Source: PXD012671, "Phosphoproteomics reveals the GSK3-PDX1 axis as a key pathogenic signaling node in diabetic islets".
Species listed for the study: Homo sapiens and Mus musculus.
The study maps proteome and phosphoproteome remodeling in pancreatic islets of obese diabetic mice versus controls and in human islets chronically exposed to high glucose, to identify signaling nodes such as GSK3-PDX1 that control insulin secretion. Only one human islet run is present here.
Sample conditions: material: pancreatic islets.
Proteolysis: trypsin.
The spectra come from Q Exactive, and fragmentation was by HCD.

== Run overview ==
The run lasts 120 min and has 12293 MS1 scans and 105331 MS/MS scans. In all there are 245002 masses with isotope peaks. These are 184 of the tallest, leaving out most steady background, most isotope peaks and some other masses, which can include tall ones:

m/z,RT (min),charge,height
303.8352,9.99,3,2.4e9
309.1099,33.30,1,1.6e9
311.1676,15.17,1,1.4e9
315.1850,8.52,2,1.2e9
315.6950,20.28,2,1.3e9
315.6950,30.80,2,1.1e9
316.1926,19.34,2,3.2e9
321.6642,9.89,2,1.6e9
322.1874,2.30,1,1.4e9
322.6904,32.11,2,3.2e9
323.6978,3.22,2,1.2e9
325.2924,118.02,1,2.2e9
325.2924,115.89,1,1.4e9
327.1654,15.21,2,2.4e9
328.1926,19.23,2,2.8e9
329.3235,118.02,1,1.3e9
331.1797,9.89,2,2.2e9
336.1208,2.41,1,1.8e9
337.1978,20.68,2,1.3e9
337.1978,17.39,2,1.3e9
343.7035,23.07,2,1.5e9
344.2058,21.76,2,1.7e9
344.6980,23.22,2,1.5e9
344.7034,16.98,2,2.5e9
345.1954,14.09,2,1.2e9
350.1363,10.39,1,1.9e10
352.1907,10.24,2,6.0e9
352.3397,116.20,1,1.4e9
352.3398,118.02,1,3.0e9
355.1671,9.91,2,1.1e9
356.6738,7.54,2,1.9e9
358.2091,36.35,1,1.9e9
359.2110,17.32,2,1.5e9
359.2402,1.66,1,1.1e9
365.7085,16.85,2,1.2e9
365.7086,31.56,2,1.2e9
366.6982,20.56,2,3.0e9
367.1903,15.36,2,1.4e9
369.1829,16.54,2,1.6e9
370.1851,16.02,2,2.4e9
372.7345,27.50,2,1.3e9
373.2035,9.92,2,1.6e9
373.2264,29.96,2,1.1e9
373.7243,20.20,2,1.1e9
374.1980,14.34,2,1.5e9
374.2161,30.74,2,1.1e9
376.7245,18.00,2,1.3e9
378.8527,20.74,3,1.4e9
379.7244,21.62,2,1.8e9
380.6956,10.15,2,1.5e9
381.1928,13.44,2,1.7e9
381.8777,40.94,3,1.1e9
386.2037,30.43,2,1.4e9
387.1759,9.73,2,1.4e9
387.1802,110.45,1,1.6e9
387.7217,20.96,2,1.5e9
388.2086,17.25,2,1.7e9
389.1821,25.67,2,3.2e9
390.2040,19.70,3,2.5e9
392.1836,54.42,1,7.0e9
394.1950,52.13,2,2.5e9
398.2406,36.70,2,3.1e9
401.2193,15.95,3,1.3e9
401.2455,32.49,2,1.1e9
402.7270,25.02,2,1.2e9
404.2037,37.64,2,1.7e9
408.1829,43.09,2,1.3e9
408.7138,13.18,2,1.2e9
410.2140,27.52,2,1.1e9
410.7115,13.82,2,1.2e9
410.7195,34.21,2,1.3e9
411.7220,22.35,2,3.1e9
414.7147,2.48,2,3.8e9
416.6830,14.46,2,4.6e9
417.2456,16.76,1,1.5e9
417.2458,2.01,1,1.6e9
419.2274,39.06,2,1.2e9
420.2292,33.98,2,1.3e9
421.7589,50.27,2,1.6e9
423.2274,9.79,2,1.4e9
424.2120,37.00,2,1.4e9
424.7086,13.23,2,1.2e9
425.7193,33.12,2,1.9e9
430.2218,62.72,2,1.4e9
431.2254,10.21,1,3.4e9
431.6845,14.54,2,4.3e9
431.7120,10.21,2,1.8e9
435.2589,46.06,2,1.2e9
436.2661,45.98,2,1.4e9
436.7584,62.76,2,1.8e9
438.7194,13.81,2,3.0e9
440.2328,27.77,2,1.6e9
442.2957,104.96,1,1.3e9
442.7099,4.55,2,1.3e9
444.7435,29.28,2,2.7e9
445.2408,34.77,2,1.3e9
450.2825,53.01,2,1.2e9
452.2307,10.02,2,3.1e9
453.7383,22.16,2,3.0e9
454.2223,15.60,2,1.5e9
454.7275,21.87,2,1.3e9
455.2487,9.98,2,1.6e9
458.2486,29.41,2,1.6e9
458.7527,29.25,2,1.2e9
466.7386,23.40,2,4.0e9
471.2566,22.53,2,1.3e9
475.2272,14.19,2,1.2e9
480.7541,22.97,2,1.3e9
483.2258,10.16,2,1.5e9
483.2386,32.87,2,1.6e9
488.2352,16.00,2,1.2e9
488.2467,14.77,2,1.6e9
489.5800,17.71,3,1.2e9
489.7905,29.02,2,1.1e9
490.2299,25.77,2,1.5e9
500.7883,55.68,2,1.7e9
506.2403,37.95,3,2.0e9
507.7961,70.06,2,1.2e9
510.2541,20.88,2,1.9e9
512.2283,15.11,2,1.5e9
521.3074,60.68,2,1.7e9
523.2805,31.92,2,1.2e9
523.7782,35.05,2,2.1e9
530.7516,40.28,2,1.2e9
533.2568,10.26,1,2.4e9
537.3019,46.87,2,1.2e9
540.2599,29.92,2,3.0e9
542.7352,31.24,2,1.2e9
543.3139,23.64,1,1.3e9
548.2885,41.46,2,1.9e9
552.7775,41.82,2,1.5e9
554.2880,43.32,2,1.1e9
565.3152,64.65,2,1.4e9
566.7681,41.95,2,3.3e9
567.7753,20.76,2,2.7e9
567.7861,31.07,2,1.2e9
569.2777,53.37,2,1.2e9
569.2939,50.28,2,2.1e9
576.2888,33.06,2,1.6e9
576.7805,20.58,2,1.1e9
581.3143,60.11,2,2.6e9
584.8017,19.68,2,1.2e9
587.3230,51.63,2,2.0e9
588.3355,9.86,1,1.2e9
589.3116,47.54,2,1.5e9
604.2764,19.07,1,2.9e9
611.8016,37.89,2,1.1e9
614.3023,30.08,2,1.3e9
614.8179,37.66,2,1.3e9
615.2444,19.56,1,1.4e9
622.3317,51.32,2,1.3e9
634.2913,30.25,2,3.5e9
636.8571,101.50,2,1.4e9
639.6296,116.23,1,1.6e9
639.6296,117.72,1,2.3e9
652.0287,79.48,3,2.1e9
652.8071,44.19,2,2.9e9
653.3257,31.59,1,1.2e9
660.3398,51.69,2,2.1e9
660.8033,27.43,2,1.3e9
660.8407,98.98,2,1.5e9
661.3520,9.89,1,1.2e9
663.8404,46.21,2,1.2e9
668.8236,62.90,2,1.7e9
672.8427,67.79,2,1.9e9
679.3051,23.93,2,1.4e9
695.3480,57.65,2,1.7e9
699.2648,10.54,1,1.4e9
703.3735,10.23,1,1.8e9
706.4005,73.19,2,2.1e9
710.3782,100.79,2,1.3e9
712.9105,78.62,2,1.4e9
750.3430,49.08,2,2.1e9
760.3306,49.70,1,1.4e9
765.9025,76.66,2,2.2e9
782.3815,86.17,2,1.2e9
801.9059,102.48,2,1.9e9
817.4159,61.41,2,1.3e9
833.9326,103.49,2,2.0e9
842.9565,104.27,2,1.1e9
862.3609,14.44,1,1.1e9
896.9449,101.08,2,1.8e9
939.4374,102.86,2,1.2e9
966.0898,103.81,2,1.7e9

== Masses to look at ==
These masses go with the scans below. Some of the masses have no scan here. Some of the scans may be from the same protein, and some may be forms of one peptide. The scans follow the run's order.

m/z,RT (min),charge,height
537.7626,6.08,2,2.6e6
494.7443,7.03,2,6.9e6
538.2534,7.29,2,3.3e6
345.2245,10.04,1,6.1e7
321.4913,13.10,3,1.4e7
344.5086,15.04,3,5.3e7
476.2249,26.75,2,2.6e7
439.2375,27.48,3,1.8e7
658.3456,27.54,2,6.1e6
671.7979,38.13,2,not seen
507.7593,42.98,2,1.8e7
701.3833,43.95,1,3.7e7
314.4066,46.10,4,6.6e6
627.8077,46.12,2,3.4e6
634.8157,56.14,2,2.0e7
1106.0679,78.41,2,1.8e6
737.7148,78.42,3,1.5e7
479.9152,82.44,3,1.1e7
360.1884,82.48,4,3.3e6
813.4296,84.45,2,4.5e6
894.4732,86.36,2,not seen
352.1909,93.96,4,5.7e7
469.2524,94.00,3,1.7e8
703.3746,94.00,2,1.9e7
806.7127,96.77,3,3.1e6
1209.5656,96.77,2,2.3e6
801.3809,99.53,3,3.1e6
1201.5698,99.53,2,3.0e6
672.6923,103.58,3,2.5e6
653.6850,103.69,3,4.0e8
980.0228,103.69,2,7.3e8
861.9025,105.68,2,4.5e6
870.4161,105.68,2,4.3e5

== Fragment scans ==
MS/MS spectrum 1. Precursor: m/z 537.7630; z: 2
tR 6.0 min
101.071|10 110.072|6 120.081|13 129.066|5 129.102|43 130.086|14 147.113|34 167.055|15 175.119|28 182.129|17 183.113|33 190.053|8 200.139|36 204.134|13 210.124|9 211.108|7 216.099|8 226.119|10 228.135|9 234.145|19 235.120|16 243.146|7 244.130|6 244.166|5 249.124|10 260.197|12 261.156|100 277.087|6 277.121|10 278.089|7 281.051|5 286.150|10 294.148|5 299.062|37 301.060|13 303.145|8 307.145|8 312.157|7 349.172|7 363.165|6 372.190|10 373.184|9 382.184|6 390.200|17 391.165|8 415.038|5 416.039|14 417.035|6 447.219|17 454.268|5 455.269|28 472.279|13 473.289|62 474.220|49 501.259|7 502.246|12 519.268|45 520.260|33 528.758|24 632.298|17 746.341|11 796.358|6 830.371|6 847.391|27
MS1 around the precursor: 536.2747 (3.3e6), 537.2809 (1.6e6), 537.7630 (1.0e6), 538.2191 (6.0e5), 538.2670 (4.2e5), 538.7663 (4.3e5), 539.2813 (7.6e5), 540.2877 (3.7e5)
What each peak is:
mz,ion
101.07,a1
129.10,y1-H2O
130.09,y1-NH3
147.11,y1
200.14,a2
210.12,b2-H2O
211.11,b2-NH3
228.14,b2
243.15,y2-H2O
244.13,y2-NH3
261.16,y2
312.16,b3-NH3
372.19,y3-H2O
390.20,y3
447.22,y4
528.76,prec-H2O 2+
632.30,y6
746.34,y7
796.36,b8-H2O
830.37,y8-NH3
847.39,y8
Putative peptide: QVTNGQGENK
Conf.: 99%

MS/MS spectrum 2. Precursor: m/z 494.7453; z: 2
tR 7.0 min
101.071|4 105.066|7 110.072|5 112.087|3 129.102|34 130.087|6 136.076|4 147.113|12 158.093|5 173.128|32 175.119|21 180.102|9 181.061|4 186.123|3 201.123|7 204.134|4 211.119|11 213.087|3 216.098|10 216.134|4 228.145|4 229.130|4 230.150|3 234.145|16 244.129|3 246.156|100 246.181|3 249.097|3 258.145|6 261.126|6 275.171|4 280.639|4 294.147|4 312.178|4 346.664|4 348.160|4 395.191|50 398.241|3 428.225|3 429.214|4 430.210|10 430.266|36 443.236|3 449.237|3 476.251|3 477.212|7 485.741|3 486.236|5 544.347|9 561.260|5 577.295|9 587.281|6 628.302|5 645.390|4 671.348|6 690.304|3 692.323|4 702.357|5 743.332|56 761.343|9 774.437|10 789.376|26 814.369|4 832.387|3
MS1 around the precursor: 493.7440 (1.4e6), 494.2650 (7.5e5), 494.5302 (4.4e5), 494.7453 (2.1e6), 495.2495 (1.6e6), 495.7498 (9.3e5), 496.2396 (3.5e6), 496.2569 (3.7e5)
What each peak is:
mz,ion
112.09,R-NH3 immonium
158.09,y1-NH3
175.12,y1
211.12,b2-NH3
228.15,b2
229.13,y2-NH3
246.16,y2
428.23,b4
485.74,prec-H2O 2+
486.24,prec-NH3 2+
561.26,y5
628.30,b6
690.30,y6
743.33,b7
761.34,y7
814.37,b8
Putative peptide: ARAEAEDAR
Conf.: 99%

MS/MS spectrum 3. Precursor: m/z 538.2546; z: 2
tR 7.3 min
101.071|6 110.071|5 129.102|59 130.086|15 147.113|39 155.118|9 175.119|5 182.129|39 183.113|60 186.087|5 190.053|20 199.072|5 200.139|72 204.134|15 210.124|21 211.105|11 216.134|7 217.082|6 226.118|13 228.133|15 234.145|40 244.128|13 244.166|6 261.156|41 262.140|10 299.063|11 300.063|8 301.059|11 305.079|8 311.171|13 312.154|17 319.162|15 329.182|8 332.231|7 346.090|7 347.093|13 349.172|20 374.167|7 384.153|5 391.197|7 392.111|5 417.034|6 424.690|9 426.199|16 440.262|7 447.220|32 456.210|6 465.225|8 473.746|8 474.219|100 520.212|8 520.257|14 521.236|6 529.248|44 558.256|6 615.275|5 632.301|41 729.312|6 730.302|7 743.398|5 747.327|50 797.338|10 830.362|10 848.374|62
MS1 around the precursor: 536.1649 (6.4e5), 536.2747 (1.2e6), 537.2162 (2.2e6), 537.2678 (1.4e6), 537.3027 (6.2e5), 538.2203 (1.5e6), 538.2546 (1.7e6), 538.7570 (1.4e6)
Against scan 1, this peptide measures about 0.98 Da heavier. Recurring here: scan 1's b2, y1, y2, y4 and y6. Shifted by that mass: scan 1's y7 to 747.33, y8 to 848.37.
What each peak is:
mz,ion
101.07,a1
129.10,y1-H2O
130.09,y1-NH3
147.11,y1
186.09,internal GQ
199.07,internal TN(+0.98)-H2O
200.14,a2
210.12,b2-H2O
211.11,b2-NH3
217.08,internal TN(+0.98)
228.13,b2
244.13,y2-NH3
261.16,y2
311.17,b3-H2O
312.15,b3-NH3
329.18,b3
374.17,y7 2+
424.69,y8 2+
426.20,b4-H2O
447.22,y4
529.25,prec-H2O 2+
558.26,y5-NH3
615.28,y6-NH3
632.30,y6
729.31,y7-H2O
730.30,y7-NH3
747.33,y7
797.34,b8-H2O
830.36,y8-H2O
848.37,y8
Putative peptide: QVTN(+0.98)GQGENK
Conf.: 99%

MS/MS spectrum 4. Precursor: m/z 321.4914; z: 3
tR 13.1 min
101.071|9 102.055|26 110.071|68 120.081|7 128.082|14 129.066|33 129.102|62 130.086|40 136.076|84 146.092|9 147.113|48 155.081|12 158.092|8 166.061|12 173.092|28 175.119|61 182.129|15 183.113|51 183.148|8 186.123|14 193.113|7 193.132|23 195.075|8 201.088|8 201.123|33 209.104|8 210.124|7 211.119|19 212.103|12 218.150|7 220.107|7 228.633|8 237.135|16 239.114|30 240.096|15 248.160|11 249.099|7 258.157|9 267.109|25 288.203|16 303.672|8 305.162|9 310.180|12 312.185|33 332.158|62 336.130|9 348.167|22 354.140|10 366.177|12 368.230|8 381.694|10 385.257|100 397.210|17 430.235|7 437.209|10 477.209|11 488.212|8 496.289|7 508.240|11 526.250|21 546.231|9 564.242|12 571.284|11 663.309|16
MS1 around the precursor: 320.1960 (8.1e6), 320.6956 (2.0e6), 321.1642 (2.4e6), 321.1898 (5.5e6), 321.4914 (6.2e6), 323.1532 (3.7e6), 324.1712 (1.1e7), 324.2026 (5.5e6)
What each peak is:
mz,ion
102.06,E immonium
110.07,H immonium
129.10,y1-H2O
130.09,y1-NH3
136.08,Y immonium
147.11,y1
173.09,a2
201.09,b2
310.18,y2
332.16,y5 2+
336.13,internal HES-H2O
348.17,internal EVH-H2O
354.14,internal HES
366.18,internal EVH
381.69,y6 2+
397.21,y3
437.21,b4
508.24,y4-H2O
526.25,y4
663.31,y5
Putative peptide: AEVHESYK
Conf.: 99%

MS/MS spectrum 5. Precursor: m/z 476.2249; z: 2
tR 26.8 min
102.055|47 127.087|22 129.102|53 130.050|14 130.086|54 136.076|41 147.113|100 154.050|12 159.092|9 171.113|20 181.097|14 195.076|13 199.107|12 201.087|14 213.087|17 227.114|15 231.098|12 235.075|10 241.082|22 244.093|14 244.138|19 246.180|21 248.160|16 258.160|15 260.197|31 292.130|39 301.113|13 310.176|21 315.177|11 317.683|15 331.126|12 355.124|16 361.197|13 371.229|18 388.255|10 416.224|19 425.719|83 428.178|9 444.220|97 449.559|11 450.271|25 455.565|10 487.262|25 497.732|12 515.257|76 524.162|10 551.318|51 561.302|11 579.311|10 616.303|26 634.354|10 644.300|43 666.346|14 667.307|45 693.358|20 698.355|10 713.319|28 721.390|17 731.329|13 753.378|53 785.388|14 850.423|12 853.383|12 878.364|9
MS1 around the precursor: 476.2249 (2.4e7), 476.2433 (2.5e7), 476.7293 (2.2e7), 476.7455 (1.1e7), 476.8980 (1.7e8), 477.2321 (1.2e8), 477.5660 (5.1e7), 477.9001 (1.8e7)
What each peak is:
mz,ion
102.06,a1
129.10,y1-H2O
130.09,y1-NH3
147.11,y1
231.10,a2
241.08,b2-H2O
246.18,y2
301.11,internal NEG
355.12,b3-H2O
450.27,y4
561.30,y5-H2O
579.31,y5
693.36,y6
Putative peptide: EENEGFVK
Conf.: 99%
Apparently also in the isolation window: SRAEAESM(+15.99)YQIK, 3+, precursor 476.90. Ions: b2 244.14, y2 260.20, b3 315.18, y3 388.26, b4 444.22, b5 515.26, y4 551.32, b6 644.30, y5 698.36, b7 731.33, y6 785.39, b8 878.36

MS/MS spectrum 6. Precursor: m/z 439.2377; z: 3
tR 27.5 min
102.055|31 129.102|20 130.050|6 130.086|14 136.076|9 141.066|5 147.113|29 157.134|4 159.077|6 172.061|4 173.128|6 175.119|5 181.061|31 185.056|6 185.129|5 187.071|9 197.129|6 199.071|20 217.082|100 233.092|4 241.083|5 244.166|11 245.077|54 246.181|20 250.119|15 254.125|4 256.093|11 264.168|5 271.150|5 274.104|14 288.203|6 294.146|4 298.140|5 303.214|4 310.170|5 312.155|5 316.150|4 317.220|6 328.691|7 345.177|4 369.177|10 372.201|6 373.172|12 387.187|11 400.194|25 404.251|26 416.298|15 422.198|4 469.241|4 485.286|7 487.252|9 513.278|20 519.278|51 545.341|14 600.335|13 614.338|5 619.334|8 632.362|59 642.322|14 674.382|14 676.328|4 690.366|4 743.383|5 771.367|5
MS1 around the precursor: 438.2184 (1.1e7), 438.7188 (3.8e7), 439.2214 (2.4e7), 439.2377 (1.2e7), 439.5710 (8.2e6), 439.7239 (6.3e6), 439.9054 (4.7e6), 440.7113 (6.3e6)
What each peak is:
mz,ion
102.06,E immonium
129.10,y1-H2O
130.09,y1-NH3
147.11,y1
254.13,b2-NH3
264.17,y4-H2O 2+
271.15,b2
303.21,y2
328.69,y5-H2O 2+
372.20,a3
400.19,b3
416.30,y3
485.29,a4
513.28,b4
545.34,y4
642.32,b5
674.38,y5
771.37,b6
Putative peptide: NRELEEELRK
Conf.: 99%

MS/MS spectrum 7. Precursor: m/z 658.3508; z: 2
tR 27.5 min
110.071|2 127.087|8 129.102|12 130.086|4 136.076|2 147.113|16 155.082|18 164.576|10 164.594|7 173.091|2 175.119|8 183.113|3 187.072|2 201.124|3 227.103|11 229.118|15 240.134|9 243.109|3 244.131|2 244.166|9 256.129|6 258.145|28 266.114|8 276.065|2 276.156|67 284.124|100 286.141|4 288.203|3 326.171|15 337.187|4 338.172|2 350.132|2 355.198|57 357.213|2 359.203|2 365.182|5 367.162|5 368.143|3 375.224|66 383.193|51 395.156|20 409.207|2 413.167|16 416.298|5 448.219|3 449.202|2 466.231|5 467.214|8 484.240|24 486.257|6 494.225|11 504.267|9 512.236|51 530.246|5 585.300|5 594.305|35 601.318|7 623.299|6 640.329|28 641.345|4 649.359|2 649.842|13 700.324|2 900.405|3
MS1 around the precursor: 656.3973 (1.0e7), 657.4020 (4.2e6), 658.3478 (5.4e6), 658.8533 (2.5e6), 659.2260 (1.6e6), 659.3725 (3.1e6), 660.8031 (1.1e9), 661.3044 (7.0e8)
What each peak is:
mz,ion
129.10,y1-H2O
130.09,y1-NH3
147.11,y1
416.30,y3
585.30,b9 2+
649.36,prec-H2O 2+
649.84,prec-NH3 2+
900.41,b7
Putative peptide: NRELEEELRK
Conf.: 60%

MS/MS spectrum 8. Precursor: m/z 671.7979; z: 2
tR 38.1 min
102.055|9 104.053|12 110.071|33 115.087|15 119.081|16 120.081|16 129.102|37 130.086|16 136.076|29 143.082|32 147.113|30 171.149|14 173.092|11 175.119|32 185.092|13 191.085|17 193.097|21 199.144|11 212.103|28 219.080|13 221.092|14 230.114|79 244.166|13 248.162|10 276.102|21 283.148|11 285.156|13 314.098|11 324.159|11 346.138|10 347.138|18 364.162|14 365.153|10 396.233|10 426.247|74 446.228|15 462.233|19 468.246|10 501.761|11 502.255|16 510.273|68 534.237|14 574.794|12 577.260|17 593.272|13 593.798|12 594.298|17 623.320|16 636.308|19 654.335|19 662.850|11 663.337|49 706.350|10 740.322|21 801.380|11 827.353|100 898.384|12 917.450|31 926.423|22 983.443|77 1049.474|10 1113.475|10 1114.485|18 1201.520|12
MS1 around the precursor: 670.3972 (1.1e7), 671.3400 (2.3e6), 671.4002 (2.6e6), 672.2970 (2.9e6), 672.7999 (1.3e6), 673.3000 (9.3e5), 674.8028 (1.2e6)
What each peak is:
mz,ion
104.05,M immonium
110.07,H immonium
120.08,F immonium
175.12,y1
212.10,b2-H2O
230.11,b2
1049.47,y9-CH4SO
1113.48,y9
Putative peptide: TQTFSGDFM(+15.99)HR
Conf.: 60%

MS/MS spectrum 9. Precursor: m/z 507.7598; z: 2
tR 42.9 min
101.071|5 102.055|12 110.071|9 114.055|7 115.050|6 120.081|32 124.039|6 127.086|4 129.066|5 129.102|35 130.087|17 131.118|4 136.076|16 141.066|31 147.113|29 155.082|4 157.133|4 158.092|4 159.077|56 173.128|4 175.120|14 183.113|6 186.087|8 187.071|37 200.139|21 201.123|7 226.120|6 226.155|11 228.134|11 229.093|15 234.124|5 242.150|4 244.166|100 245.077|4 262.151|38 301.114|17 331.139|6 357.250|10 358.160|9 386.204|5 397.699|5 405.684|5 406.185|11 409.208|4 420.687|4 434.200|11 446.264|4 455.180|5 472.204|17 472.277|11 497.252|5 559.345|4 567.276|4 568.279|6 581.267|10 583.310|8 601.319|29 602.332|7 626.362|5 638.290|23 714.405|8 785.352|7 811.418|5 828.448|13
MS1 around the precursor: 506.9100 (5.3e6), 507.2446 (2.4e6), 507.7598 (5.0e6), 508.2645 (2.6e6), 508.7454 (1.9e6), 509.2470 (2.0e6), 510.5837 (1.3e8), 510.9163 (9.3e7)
What each peak is:
mz,ion
102.06,E immonium
129.10,y1-H2O
130.09,y1-NH3
147.11,y1
159.08,a2
187.07,b2
200.14,internal NI-CO
226.16,y2-H2O
228.13,internal NI
244.17,y2
245.08,internal ED
301.11,b3
357.25,y3
358.16,internal IED
472.20,internal NIED
472.28,y4
583.31,y5-H2O
601.32,y5
714.41,y6
811.42,y7-NH3
828.45,y7
Putative peptide: GENIEDIPK
Conf.: 99%
Apparently also in the isolation window: GGNFGFGDSR, 2+, precursor 507.23. Ions: b2 115.05, y1 175.12, b3 229.09, y2 262.15, y4 434.20, y5 581.27, y6 638.29

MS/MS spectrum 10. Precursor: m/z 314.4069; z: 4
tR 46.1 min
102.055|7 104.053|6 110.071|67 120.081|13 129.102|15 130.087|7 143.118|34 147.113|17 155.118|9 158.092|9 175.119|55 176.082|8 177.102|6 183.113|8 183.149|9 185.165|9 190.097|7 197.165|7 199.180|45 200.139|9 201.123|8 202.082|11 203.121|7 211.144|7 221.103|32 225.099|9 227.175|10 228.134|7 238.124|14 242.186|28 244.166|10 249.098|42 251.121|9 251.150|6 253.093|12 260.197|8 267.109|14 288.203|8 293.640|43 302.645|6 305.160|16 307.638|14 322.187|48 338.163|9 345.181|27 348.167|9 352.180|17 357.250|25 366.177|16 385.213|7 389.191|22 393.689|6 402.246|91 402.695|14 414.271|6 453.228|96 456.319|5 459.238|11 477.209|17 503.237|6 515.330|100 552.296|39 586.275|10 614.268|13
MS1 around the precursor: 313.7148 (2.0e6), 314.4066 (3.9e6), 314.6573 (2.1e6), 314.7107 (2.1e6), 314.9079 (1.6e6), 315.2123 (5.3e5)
What each peak is:
mz,ion
102.06,E immonium
104.05,M immonium
110.07,H immonium
120.08,F immonium
158.09,y1-NH3
175.12,y1
305.16,y2-NH3
322.19,y2
345.18,y5 2+
352.18,y8 3+
366.18,internal HLD
393.69,y6-H2O 2+
402.70,y6 2+
453.23,y3
459.24,y7 2+
503.24,internal HLDH
552.30,y4
Putative peptide: AEHLDHVMFR
Conf.: 99%

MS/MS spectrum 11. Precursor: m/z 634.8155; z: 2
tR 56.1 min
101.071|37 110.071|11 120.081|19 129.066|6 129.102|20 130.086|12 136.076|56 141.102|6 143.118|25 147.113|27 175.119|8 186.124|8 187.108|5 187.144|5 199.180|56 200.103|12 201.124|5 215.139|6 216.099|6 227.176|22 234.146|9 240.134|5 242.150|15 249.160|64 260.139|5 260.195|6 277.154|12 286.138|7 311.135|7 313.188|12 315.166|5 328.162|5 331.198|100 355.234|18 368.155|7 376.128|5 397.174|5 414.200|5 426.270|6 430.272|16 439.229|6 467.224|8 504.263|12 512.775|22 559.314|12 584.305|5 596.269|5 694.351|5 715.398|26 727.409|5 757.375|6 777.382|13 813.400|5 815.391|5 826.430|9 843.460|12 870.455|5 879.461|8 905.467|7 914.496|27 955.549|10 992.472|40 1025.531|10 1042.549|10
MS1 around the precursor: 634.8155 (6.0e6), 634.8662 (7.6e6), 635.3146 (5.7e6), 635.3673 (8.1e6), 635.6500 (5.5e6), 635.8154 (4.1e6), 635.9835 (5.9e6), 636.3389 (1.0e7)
What each peak is:
mz,ion
101.07,Q immonium
129.10,y1-H2O
130.09,y1-NH3
136.08,Y immonium
147.11,y1
249.16,a2
260.20,y2
277.15,b2
376.13,internal SQC(+57.02)
504.26,y4
777.38,y6
992.47,y8
Putative peptide: YISQC(+57.02)IDEIK
Conf.: 99%
Apparently also in the isolation window: LLQAQGVEVPSK, 2+, precursor 634.87. Ions: b2 227.18, y2 234.15, y3 331.20, b3 355.23, b4 426.27, y7 715.40, y8 843.46, y9 914.50, y10 1042.55

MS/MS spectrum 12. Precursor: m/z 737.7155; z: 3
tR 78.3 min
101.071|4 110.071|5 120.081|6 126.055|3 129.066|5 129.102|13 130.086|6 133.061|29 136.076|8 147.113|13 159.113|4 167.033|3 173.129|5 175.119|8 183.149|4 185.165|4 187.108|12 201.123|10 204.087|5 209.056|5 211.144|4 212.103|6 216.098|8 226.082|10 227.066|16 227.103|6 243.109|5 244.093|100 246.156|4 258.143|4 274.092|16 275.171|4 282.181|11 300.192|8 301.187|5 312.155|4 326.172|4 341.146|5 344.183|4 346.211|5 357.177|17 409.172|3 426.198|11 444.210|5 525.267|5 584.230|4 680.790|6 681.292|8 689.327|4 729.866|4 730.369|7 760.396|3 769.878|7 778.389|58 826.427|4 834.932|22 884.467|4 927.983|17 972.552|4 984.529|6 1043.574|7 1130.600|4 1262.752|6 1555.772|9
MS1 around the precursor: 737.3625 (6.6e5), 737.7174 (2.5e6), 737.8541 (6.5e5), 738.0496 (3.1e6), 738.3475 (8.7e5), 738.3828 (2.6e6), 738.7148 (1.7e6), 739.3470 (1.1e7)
What each peak is:
mz,ion
101.07,Q immonium
129.10,y1-H2O
130.09,y1-NH3
147.11,y1
159.11,internal SV-CO
173.13,internal IS-CO
183.15,internal LP-CO
187.11,internal SV
201.12,internal IS
211.14,internal LP
212.10,internal PN
216.10,a2
226.08,b2-H2O
227.07,b2-NH3
244.09,b2
258.14,y2-NH3
275.17,y2
282.18,internal ISV-H2O
300.19,internal ISV
341.15,internal PNE
346.21,y3
357.18,b3
426.20,b4-H2O
444.21,b4
525.27,b5-H2O
584.23,internal PNEQD
729.87,y12 2+
760.40,y6
769.88,y13-NH3 2+
778.39,y13 2+
834.93,y14 2+
884.47,y15 2+
927.98,y16 2+
972.55,y8
984.53,y17 2+
1555.77,y13
Putative peptide: DQISVLPNEQDLVREEAQK
Conf.: 99%

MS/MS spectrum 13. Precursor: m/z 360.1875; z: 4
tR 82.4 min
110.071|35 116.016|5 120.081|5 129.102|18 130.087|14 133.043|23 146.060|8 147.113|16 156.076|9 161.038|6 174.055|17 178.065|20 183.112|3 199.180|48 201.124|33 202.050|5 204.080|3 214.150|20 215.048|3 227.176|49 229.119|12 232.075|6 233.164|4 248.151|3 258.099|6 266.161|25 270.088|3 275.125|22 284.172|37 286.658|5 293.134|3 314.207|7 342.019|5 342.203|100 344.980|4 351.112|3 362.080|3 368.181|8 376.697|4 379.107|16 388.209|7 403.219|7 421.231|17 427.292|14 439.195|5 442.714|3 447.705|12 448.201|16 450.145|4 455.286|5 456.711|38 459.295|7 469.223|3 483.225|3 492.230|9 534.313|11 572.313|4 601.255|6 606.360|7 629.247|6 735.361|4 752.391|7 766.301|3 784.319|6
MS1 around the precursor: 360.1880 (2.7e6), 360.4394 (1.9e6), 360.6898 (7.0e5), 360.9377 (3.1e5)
What each peak is:
mz,ion
110.07,H immonium
129.10,y1-H2O
130.09,y1-NH3
133.04,C(cam) immonium
147.11,y1
199.18,a2
201.12,internal LD-CO
204.08,internal AC(+57.02)-CO
227.18,b2
229.12,internal LD
232.08,internal AC(+57.02)
266.16,y2-H2O
275.13,internal HH
284.17,y2
314.21,a3
342.20,b3
351.11,internal C(+57.02)W(+31.99)-CO
368.18,y5-NH3 2+
376.70,y5 2+
379.11,internal C(+57.02)W(+31.99)
388.21,internal IHH
403.22,y3-H2O
421.23,y3
427.29,a4
448.20,y6-NH3 2+
450.15,internal AC(+57.02)W(+31.99)
455.29,b4
456.71,y6 2+
469.22,internal W(+31.99)IH
492.23,y7 2+
534.31,y4
629.25,internal C(+57.02)W(+31.99)IH
735.36,y5-NH3
752.39,y5
Putative peptide: LLDIAC(+57.02)W(+31.99)IHHK
Conf.: 90%

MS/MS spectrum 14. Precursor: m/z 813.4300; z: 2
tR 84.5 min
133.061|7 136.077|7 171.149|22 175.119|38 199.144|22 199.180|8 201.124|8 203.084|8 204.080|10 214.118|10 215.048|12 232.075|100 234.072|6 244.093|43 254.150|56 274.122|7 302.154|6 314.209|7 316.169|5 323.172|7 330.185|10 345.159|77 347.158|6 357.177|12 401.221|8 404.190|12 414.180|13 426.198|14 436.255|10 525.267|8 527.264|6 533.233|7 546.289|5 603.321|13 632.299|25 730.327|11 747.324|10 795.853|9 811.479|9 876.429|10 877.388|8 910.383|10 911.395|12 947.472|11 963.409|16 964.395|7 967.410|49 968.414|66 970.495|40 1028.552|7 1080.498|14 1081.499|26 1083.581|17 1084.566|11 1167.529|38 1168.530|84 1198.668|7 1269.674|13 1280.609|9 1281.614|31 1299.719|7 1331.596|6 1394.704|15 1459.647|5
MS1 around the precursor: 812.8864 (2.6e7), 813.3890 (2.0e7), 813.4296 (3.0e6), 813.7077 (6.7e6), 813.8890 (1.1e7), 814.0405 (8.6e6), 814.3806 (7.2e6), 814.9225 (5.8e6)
Against scan 12, this peptide measures about 585.28 Da lighter. Shared peaks include scan 12's b2 and b3. Shifted by that mass: scan 12's y6 to 175.12 (y1 here), y13 to 970.50 (y8 here).
What each peak is:
mz,ion
175.12,y1
244.09,b2
357.18,b3
426.20,b4-H2O
525.27,b5-H2O
970.50,y8
1083.58,y9
1269.67,y11
Putative peptide: DQISVLPNEQDLVR
Conf.: 90%
Apparently also in the isolation window: AC(+57.02)LISLGYDVENDR, 2+, precursor 812.89. Ions: b2 232.08, b3 345.16, y3 404.19, y4 533.23, y5 632.30, y6 747.32, y8 967.41, y9 1080.50, y10 1167.53, y11 1280.61

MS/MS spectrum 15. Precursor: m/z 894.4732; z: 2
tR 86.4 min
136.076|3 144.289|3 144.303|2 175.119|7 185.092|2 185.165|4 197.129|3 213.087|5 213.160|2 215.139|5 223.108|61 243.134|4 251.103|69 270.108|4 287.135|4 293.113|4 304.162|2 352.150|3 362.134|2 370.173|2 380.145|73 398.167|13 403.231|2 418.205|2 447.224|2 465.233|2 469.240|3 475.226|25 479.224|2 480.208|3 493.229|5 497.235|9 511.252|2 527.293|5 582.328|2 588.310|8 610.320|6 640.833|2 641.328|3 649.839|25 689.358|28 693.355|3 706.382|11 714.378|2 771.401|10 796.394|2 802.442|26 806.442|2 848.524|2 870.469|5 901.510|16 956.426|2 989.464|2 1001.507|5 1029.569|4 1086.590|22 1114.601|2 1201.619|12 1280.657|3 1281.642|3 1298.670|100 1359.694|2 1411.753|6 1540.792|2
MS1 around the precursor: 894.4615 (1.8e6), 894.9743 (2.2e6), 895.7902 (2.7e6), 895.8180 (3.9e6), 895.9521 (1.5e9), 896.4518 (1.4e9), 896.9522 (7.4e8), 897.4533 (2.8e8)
What each peak is:
mz,ion
175.12,y1
185.17,a2
213.16,b2
403.23,y3
714.38,y6
771.40,y7
870.47,y8
1001.51,y9
1114.60,y10
1201.62,y11
1359.69,y13
Putative peptide: IVDTGTSLMVGPVDEVR
Conf.: 90%

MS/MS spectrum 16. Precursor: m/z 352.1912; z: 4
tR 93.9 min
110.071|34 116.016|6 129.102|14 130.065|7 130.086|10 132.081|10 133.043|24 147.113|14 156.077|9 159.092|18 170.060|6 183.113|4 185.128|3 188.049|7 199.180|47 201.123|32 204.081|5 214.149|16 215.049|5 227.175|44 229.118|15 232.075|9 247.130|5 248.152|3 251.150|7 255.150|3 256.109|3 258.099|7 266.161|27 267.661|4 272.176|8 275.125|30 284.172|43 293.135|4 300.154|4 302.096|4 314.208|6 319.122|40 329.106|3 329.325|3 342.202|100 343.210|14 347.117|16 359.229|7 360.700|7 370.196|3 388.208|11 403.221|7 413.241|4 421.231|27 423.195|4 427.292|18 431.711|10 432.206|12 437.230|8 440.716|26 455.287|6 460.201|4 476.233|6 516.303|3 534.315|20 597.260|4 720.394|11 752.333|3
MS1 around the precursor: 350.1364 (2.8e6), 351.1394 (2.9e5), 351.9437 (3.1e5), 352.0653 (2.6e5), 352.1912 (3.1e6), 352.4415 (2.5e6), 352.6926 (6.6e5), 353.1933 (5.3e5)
Against scan 13, this peptide measures about 31.99 Da lighter. Recurring here: scan 13's b2, b3, b4, y1, y2, y3 and y4. Moved by the same mass, divided by the ion's charge: that scan's y5 to 720.39, y5 2+ to 360.70, y6 2+ to 440.72, y7 2+ to 476.23.
What each peak is:
mz,ion
110.07,H immonium
129.10,y1-H2O
130.09,y1-NH3
133.04,C(cam) immonium
147.11,y1
159.09,W immonium
185.13,internal IA
199.18,a2
201.12,internal LD-CO
204.08,internal AC(+57.02)-CO
227.18,b2
229.12,internal LD
232.08,internal AC(+57.02)
247.13,internal HH-CO
251.15,internal IH
266.16,y2-H2O
267.66,y4 2+
275.13,internal HH
284.17,y2
300.15,internal DIA
314.21,a3
319.12,internal C(+57.02)W-CO
342.20,b3
347.12,internal C(+57.02)W
360.70,y5 2+
388.21,internal IHH
403.22,y3-H2O
413.24,internal LDIA
421.23,y3
427.29,a4
432.21,y6-NH3 2+
437.23,internal WIH
440.72,y6 2+
455.29,b4
460.20,internal C(+57.02)WI
476.23,y7 2+
516.30,y4-H2O
534.32,y4
597.26,internal C(+57.02)WIH
720.39,y5
Putative peptide: LLDIAC(+57.02)WIHHK
Conf.: 99%

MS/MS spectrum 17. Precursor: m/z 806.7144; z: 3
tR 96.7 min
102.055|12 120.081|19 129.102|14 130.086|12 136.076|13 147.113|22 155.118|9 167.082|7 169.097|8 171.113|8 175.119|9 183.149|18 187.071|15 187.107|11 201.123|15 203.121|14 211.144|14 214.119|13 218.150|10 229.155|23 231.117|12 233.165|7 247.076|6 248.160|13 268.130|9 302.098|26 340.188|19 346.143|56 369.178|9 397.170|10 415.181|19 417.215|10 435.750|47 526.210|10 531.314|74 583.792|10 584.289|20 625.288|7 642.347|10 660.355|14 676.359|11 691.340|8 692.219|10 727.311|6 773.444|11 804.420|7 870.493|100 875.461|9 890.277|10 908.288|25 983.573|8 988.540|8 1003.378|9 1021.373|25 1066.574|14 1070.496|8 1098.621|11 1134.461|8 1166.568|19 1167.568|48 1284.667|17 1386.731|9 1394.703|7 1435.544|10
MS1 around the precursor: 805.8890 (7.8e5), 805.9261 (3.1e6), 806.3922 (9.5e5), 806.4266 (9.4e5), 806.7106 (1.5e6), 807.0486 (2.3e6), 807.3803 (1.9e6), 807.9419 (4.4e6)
What each peak is:
mz,ion
102.06,E immonium
129.10,y1-H2O
130.09,y1-NH3
147.11,y1
169.10,internal SV-H2O
171.11,internal LG
183.15,internal LP-CO
187.07,internal EG
187.11,internal SV
201.12,internal VT
211.14,internal LP
248.16,y2
302.10,internal GDE
340.19,internal PLE
415.18,internal LGED
435.75,y8 2+
531.31,y5
642.35,y6-H2O
660.36,y6
692.22,b7
773.44,y7
870.49,y8
890.28,b9-H2O
908.29,b9
983.57,y9
1021.37,b10
1134.46,b11
1284.67,y12
1435.54,b14
Putative peptide: M(+15.99)GDEGGESELLGEDLPLEPSVTK
Conf.: 99%

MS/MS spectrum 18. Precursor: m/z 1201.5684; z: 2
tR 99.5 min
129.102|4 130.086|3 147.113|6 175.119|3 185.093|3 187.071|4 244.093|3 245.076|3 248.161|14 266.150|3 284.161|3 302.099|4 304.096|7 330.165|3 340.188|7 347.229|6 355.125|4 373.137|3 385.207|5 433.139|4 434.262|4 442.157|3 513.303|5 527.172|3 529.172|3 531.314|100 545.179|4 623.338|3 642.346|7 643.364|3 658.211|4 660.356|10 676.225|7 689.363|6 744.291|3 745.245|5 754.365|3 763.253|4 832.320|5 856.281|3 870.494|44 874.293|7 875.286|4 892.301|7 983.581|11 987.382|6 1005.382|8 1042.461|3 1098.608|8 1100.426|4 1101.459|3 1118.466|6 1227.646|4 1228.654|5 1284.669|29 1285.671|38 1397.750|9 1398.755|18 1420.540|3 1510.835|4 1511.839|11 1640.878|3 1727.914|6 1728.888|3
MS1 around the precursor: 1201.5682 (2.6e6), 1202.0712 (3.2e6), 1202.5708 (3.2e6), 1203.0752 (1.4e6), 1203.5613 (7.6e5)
Compared with scan 17, the neutral mass is about 16.00 Da lighter. Shared peaks include scan 17's y1, y2, y5, y6, y8, y9 and y12. Shifted by that mass: scan 17's b7 to 676.23, b9 to 892.30, b10 to 1005.38, b11 to 1118.47.
What each peak is:
mz,ion
129.10,y1-H2O
130.09,y1-NH3
147.11,y1
185.09,internal PS
187.07,internal EG
244.09,internal EGG
245.08,internal DE
248.16,y2
266.15,internal PSV-H2O
284.16,internal PSV
302.10,internal GDE
304.10,b3
330.17,internal SEL
340.19,internal PLE
347.23,y3
373.14,internal EGGE
385.21,internal PSVT
433.14,b4
434.26,y4
513.30,y5-H2O
529.17,b6-H2O
531.31,y5
623.34,internal PLEPSV
642.35,y6-H2O
658.21,b7-H2O
660.36,y6
676.23,b7
745.25,b8-H2O
763.25,b8
870.49,y8
874.29,b9-H2O
892.30,b9
983.58,y9
1005.38,b10
1098.61,y10
1118.47,b11
1227.65,y11
1228.65,y11 iso1
1284.67,y12
1285.67,y12 iso1
1397.75,y13
1510.84,y14
Putative peptide: MGDEGGESELLGEDLPLEPSVTK
Conf.: 99%

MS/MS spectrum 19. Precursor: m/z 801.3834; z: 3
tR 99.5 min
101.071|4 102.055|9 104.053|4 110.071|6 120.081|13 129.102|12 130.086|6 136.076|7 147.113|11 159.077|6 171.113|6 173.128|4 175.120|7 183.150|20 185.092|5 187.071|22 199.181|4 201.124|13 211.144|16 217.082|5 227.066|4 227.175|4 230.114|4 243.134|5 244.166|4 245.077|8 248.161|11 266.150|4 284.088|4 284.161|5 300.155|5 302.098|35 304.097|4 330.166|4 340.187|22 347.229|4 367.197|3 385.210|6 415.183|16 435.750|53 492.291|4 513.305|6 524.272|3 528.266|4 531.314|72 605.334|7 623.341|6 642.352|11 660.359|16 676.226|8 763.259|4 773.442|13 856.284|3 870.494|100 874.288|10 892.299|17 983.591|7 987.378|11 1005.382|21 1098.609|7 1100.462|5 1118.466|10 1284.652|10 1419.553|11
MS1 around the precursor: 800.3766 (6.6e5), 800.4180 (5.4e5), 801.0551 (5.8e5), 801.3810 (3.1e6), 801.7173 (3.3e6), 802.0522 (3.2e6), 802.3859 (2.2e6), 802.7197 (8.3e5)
Same neutral mass as scan 18, in a different charge state and at about the same time. The peaks in common include scan 18's b11, y1, y2, y3, y5, y6, y8 and y10.
What each peak is:
mz,ion
102.06,E immonium
104.05,M immonium
129.10,y1-H2O
130.09,y1-NH3
147.11,y1
159.08,internal EG-CO
171.11,internal LG
173.13,internal VT-CO
183.15,internal LP-CO
185.09,internal PS
187.07,internal EG
199.18,internal LL-CO
201.12,internal VT
211.14,internal LP
217.08,internal ES
227.07,internal DE-H2O
227.18,internal LL
243.13,internal EL
245.08,internal DE
248.16,y2
266.15,internal PSV-H2O
284.09,internal GDE-H2O
284.16,internal PSV
300.16,internal LGE
302.10,internal GDE
304.10,b3
330.17,internal SEL
340.19,internal PLE
347.23,y3
385.21,internal PSVT
415.18,internal LGED
435.75,y8 2+
492.29,y9 2+
513.31,y5-H2O
524.27,internal PLEPS
531.31,y5
623.34,internal PLEPSV
642.35,y6-H2O
660.36,y6
676.23,b7
763.26,b8
773.44,y7
870.49,y8
874.29,b9-H2O
892.30,b9
987.38,b10-H2O
1005.38,b10
1098.61,y10
1100.46,b11-H2O
1118.47,b11
1419.55,b14
Putative peptide: MGDEGGESELLGEDLPLEPSVTK
Conf.: 99%

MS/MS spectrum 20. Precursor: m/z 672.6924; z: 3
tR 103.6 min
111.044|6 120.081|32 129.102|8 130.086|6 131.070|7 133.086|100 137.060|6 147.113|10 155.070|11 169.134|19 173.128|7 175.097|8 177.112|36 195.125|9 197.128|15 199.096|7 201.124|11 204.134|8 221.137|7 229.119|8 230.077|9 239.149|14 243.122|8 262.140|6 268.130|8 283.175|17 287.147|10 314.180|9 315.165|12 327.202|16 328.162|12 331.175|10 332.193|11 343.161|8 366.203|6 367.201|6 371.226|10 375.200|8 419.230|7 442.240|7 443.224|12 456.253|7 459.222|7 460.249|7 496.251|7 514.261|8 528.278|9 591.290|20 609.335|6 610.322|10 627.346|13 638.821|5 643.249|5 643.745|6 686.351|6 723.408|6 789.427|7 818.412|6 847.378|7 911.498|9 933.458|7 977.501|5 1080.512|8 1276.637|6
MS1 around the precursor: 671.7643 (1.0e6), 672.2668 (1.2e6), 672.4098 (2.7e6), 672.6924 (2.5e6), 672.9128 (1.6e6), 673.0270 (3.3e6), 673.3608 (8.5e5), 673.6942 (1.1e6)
What each peak is: no assignments
Putative peptide: unassigned

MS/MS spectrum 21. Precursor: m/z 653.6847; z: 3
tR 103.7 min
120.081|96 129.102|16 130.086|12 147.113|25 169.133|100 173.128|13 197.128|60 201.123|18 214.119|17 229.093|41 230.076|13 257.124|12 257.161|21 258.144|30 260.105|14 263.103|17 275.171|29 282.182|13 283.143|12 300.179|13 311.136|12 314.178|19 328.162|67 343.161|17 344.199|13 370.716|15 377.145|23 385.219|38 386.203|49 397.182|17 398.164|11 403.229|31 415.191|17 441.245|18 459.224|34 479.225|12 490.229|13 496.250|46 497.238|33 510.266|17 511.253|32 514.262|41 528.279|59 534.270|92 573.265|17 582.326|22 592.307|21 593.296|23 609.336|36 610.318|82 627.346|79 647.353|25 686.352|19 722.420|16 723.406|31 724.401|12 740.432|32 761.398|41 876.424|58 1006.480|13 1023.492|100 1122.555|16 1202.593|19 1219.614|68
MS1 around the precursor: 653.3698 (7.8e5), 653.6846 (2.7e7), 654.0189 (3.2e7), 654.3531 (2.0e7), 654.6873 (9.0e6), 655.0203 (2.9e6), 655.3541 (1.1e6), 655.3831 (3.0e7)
What each peak is:
mz,ion
120.08,F immonium
129.10,y1-H2O
130.09,y1-NH3
147.11,y1
169.13,internal PV-CO
173.13,a2
197.13,internal PV
201.12,b2
214.12,internal VN
229.09,internal NN
230.08,internal DN
257.12,internal QQ
257.16,y2-H2O
258.14,y2-NH3
260.11,internal MQ
263.10,internal FD
275.17,y2
282.18,b3-H2O
328.16,internal VNN
343.16,internal DNL
344.20,internal PVF
377.15,internal FDN
385.22,y3-H2O
386.20,y3-NH3
403.23,y3
415.19,internal SVNN
441.25,internal NNVL
459.22,internal PVFD
490.23,internal FDNL
510.27,b5-H2O
511.25,b5-NH3
528.28,b5
534.27,y4
573.27,internal PVFDN
609.34,b6-H2O
627.35,b6
647.35,y5
686.35,internal PVFDNL
722.42,b7-H2O
723.41,b7-NH3
740.43,b7
761.40,y6
876.42,y7
1023.49,y8
1122.56,y9
1202.59,y10-NH3
1219.61,y10
Putative peptide: ISVNNVLPVFDNLMQQK
Conf.: 99%

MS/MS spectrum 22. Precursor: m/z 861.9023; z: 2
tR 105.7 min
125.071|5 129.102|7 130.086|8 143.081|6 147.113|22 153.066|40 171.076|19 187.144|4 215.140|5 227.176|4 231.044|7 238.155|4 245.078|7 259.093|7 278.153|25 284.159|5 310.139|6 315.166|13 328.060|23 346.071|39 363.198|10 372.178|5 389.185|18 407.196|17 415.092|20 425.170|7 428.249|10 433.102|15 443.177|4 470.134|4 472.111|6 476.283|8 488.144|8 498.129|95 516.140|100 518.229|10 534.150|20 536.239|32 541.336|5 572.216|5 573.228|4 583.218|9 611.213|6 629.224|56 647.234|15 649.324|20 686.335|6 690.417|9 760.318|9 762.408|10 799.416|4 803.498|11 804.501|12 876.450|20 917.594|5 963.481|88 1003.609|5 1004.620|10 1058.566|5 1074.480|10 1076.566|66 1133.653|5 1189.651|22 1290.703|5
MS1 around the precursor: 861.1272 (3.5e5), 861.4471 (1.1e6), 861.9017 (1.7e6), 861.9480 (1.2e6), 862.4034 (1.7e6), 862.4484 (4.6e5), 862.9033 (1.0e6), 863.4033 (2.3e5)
What each peak is:
mz,ion
129.10,y1-H2O
130.09,y1-NH3
147.11,y1
187.14,internal TL-CO
215.14,internal TL
227.18,internal LL
231.04,b2
259.09,internal EE
278.15,y2
315.17,internal LSN
328.06,b3-H2O
346.07,b3
372.18,internal LEE
389.19,y3-H2O
407.20,y3
415.09,b4-H2O
428.25,internal LLSN
433.10,b4
516.14,b5-H2O
518.23,y4-H2O
534.15,b5
536.24,y4
629.22,b6-H2O
647.23,b6
649.32,y5
760.32,b7
762.41,y6
876.45,y7
963.48,y8
1074.48,b10
1076.57,y9
1189.65,y10
1290.70,y11
Putative peptide: C(+39.99)SDSTLLSNLLEEMK
Conf.: 75%

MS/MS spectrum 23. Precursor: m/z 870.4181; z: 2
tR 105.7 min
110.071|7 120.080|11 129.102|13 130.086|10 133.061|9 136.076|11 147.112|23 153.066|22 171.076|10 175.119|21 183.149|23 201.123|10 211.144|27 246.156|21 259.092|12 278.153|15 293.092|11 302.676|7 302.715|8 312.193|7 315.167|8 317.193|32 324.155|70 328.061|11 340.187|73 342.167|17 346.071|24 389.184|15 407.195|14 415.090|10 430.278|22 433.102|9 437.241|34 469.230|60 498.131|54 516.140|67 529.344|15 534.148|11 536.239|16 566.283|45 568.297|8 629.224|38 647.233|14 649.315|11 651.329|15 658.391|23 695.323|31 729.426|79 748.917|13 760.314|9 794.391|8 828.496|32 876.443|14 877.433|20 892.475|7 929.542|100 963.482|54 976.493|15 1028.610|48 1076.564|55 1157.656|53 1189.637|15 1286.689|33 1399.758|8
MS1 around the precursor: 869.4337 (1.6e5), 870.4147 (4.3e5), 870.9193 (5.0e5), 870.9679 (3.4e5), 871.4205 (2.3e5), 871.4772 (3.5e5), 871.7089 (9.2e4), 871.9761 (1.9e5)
What each peak is:
mz,ion
129.10,y1-H2O
130.09,y1-NH3
147.11,y1
278.15,y2
389.18,y3-H2O
407.20,y3
536.24,y4
649.32,y5
876.44,y7
963.48,y8
1076.56,y9
1189.64,y10
Putative peptide: C(+57.02)SDSTLLSNLLEEMK
Conf.: 99%

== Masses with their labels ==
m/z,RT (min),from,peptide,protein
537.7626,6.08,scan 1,QVTNGQGENK,SPAG9
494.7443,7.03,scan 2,ARAEAEDAR,SPAG9
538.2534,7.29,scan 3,QVTN(+0.98)GQGENK,SPAG9
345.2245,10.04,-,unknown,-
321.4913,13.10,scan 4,AEVHESYK,ACOX1
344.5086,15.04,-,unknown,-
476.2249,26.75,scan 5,EENEGFVK,SPAG9
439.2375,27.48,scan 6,NRELEEELRK,SPAG9
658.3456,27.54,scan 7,NRELEEELRK (uncertain),"SPAG9, if the peptide is right"
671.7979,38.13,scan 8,TQTFSGDFM(+15.99)HR (uncertain),"TMEM87A, if the peptide is right"
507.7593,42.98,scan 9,GENIEDIPK,CCDC25
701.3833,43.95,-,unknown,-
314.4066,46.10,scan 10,AEHLDHVMFR,PGM3
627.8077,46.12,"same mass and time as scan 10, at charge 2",AEHLDHVMFR,PGM3
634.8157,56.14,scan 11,YISQC(+57.02)IDEIK,AP3D1
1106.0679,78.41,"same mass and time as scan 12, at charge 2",DQISVLPNEQDLVREEAQK,SPAG9
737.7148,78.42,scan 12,DQISVLPNEQDLVREEAQK,SPAG9
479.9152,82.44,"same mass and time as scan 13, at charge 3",LLDIAC(+57.02)W(+31.99)IHHK,CTSD
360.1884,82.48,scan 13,LLDIAC(+57.02)W(+31.99)IHHK,CTSD
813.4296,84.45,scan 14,DQISVLPNEQDLVR,SPAG9
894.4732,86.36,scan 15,IVDTGTSLMVGPVDEVR,CTSD
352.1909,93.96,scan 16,LLDIAC(+57.02)WIHHK,CTSD
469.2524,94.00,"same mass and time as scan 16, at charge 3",LLDIAC(+57.02)WIHHK,CTSD
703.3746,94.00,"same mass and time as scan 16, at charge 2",LLDIAC(+57.02)WIHHK,CTSD
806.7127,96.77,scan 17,M(+15.99)GDEGGESELLGEDLPLEPSVTK,SPAG9
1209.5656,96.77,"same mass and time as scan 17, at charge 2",M(+15.99)GDEGGESELLGEDLPLEPSVTK,SPAG9
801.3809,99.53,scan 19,MGDEGGESELLGEDLPLEPSVTK,SPAG9
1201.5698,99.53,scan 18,MGDEGGESELLGEDLPLEPSVTK,SPAG9
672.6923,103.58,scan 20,unknown,-
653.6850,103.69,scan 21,ISVNNVLPVFDNLMQQK,CTSD
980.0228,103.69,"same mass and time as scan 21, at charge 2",ISVNNVLPVFDNLMQQK,CTSD
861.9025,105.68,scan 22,C(+39.99)SDSTLLSNLLEEMK (uncertain),"AP3D1, if the peptide is right"
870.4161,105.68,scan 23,C(+57.02)SDSTLLSNLLEEMK,AP3D1

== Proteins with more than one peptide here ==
- Scans 1, 2, 3, 5, 6, 12, 14, 17, 18 and 19: 7 peptides of C-Jun-amino-terminal kinase-interacting protein 4 (SPAG9, O60271). These scans cover residues 296-303, 466-484, 656-665, 946-964 and 1283-1305 of its 1321 residues. Scan 7 may belong here too.
- Scans 11 and 23: 2 peptides of AP-3 complex subunit delta-1 (AP3D1, O14617). These scans cover residues 35-44 and 1133-1147 of its 1153 residues. Scan 22 may belong here too.
- Scans 13, 15, 16 and 21: 3 peptides of Cathepsin D (CTSD, P07339). These scans cover residues 112-122, 206-222 and 293-309 of its 412 residues.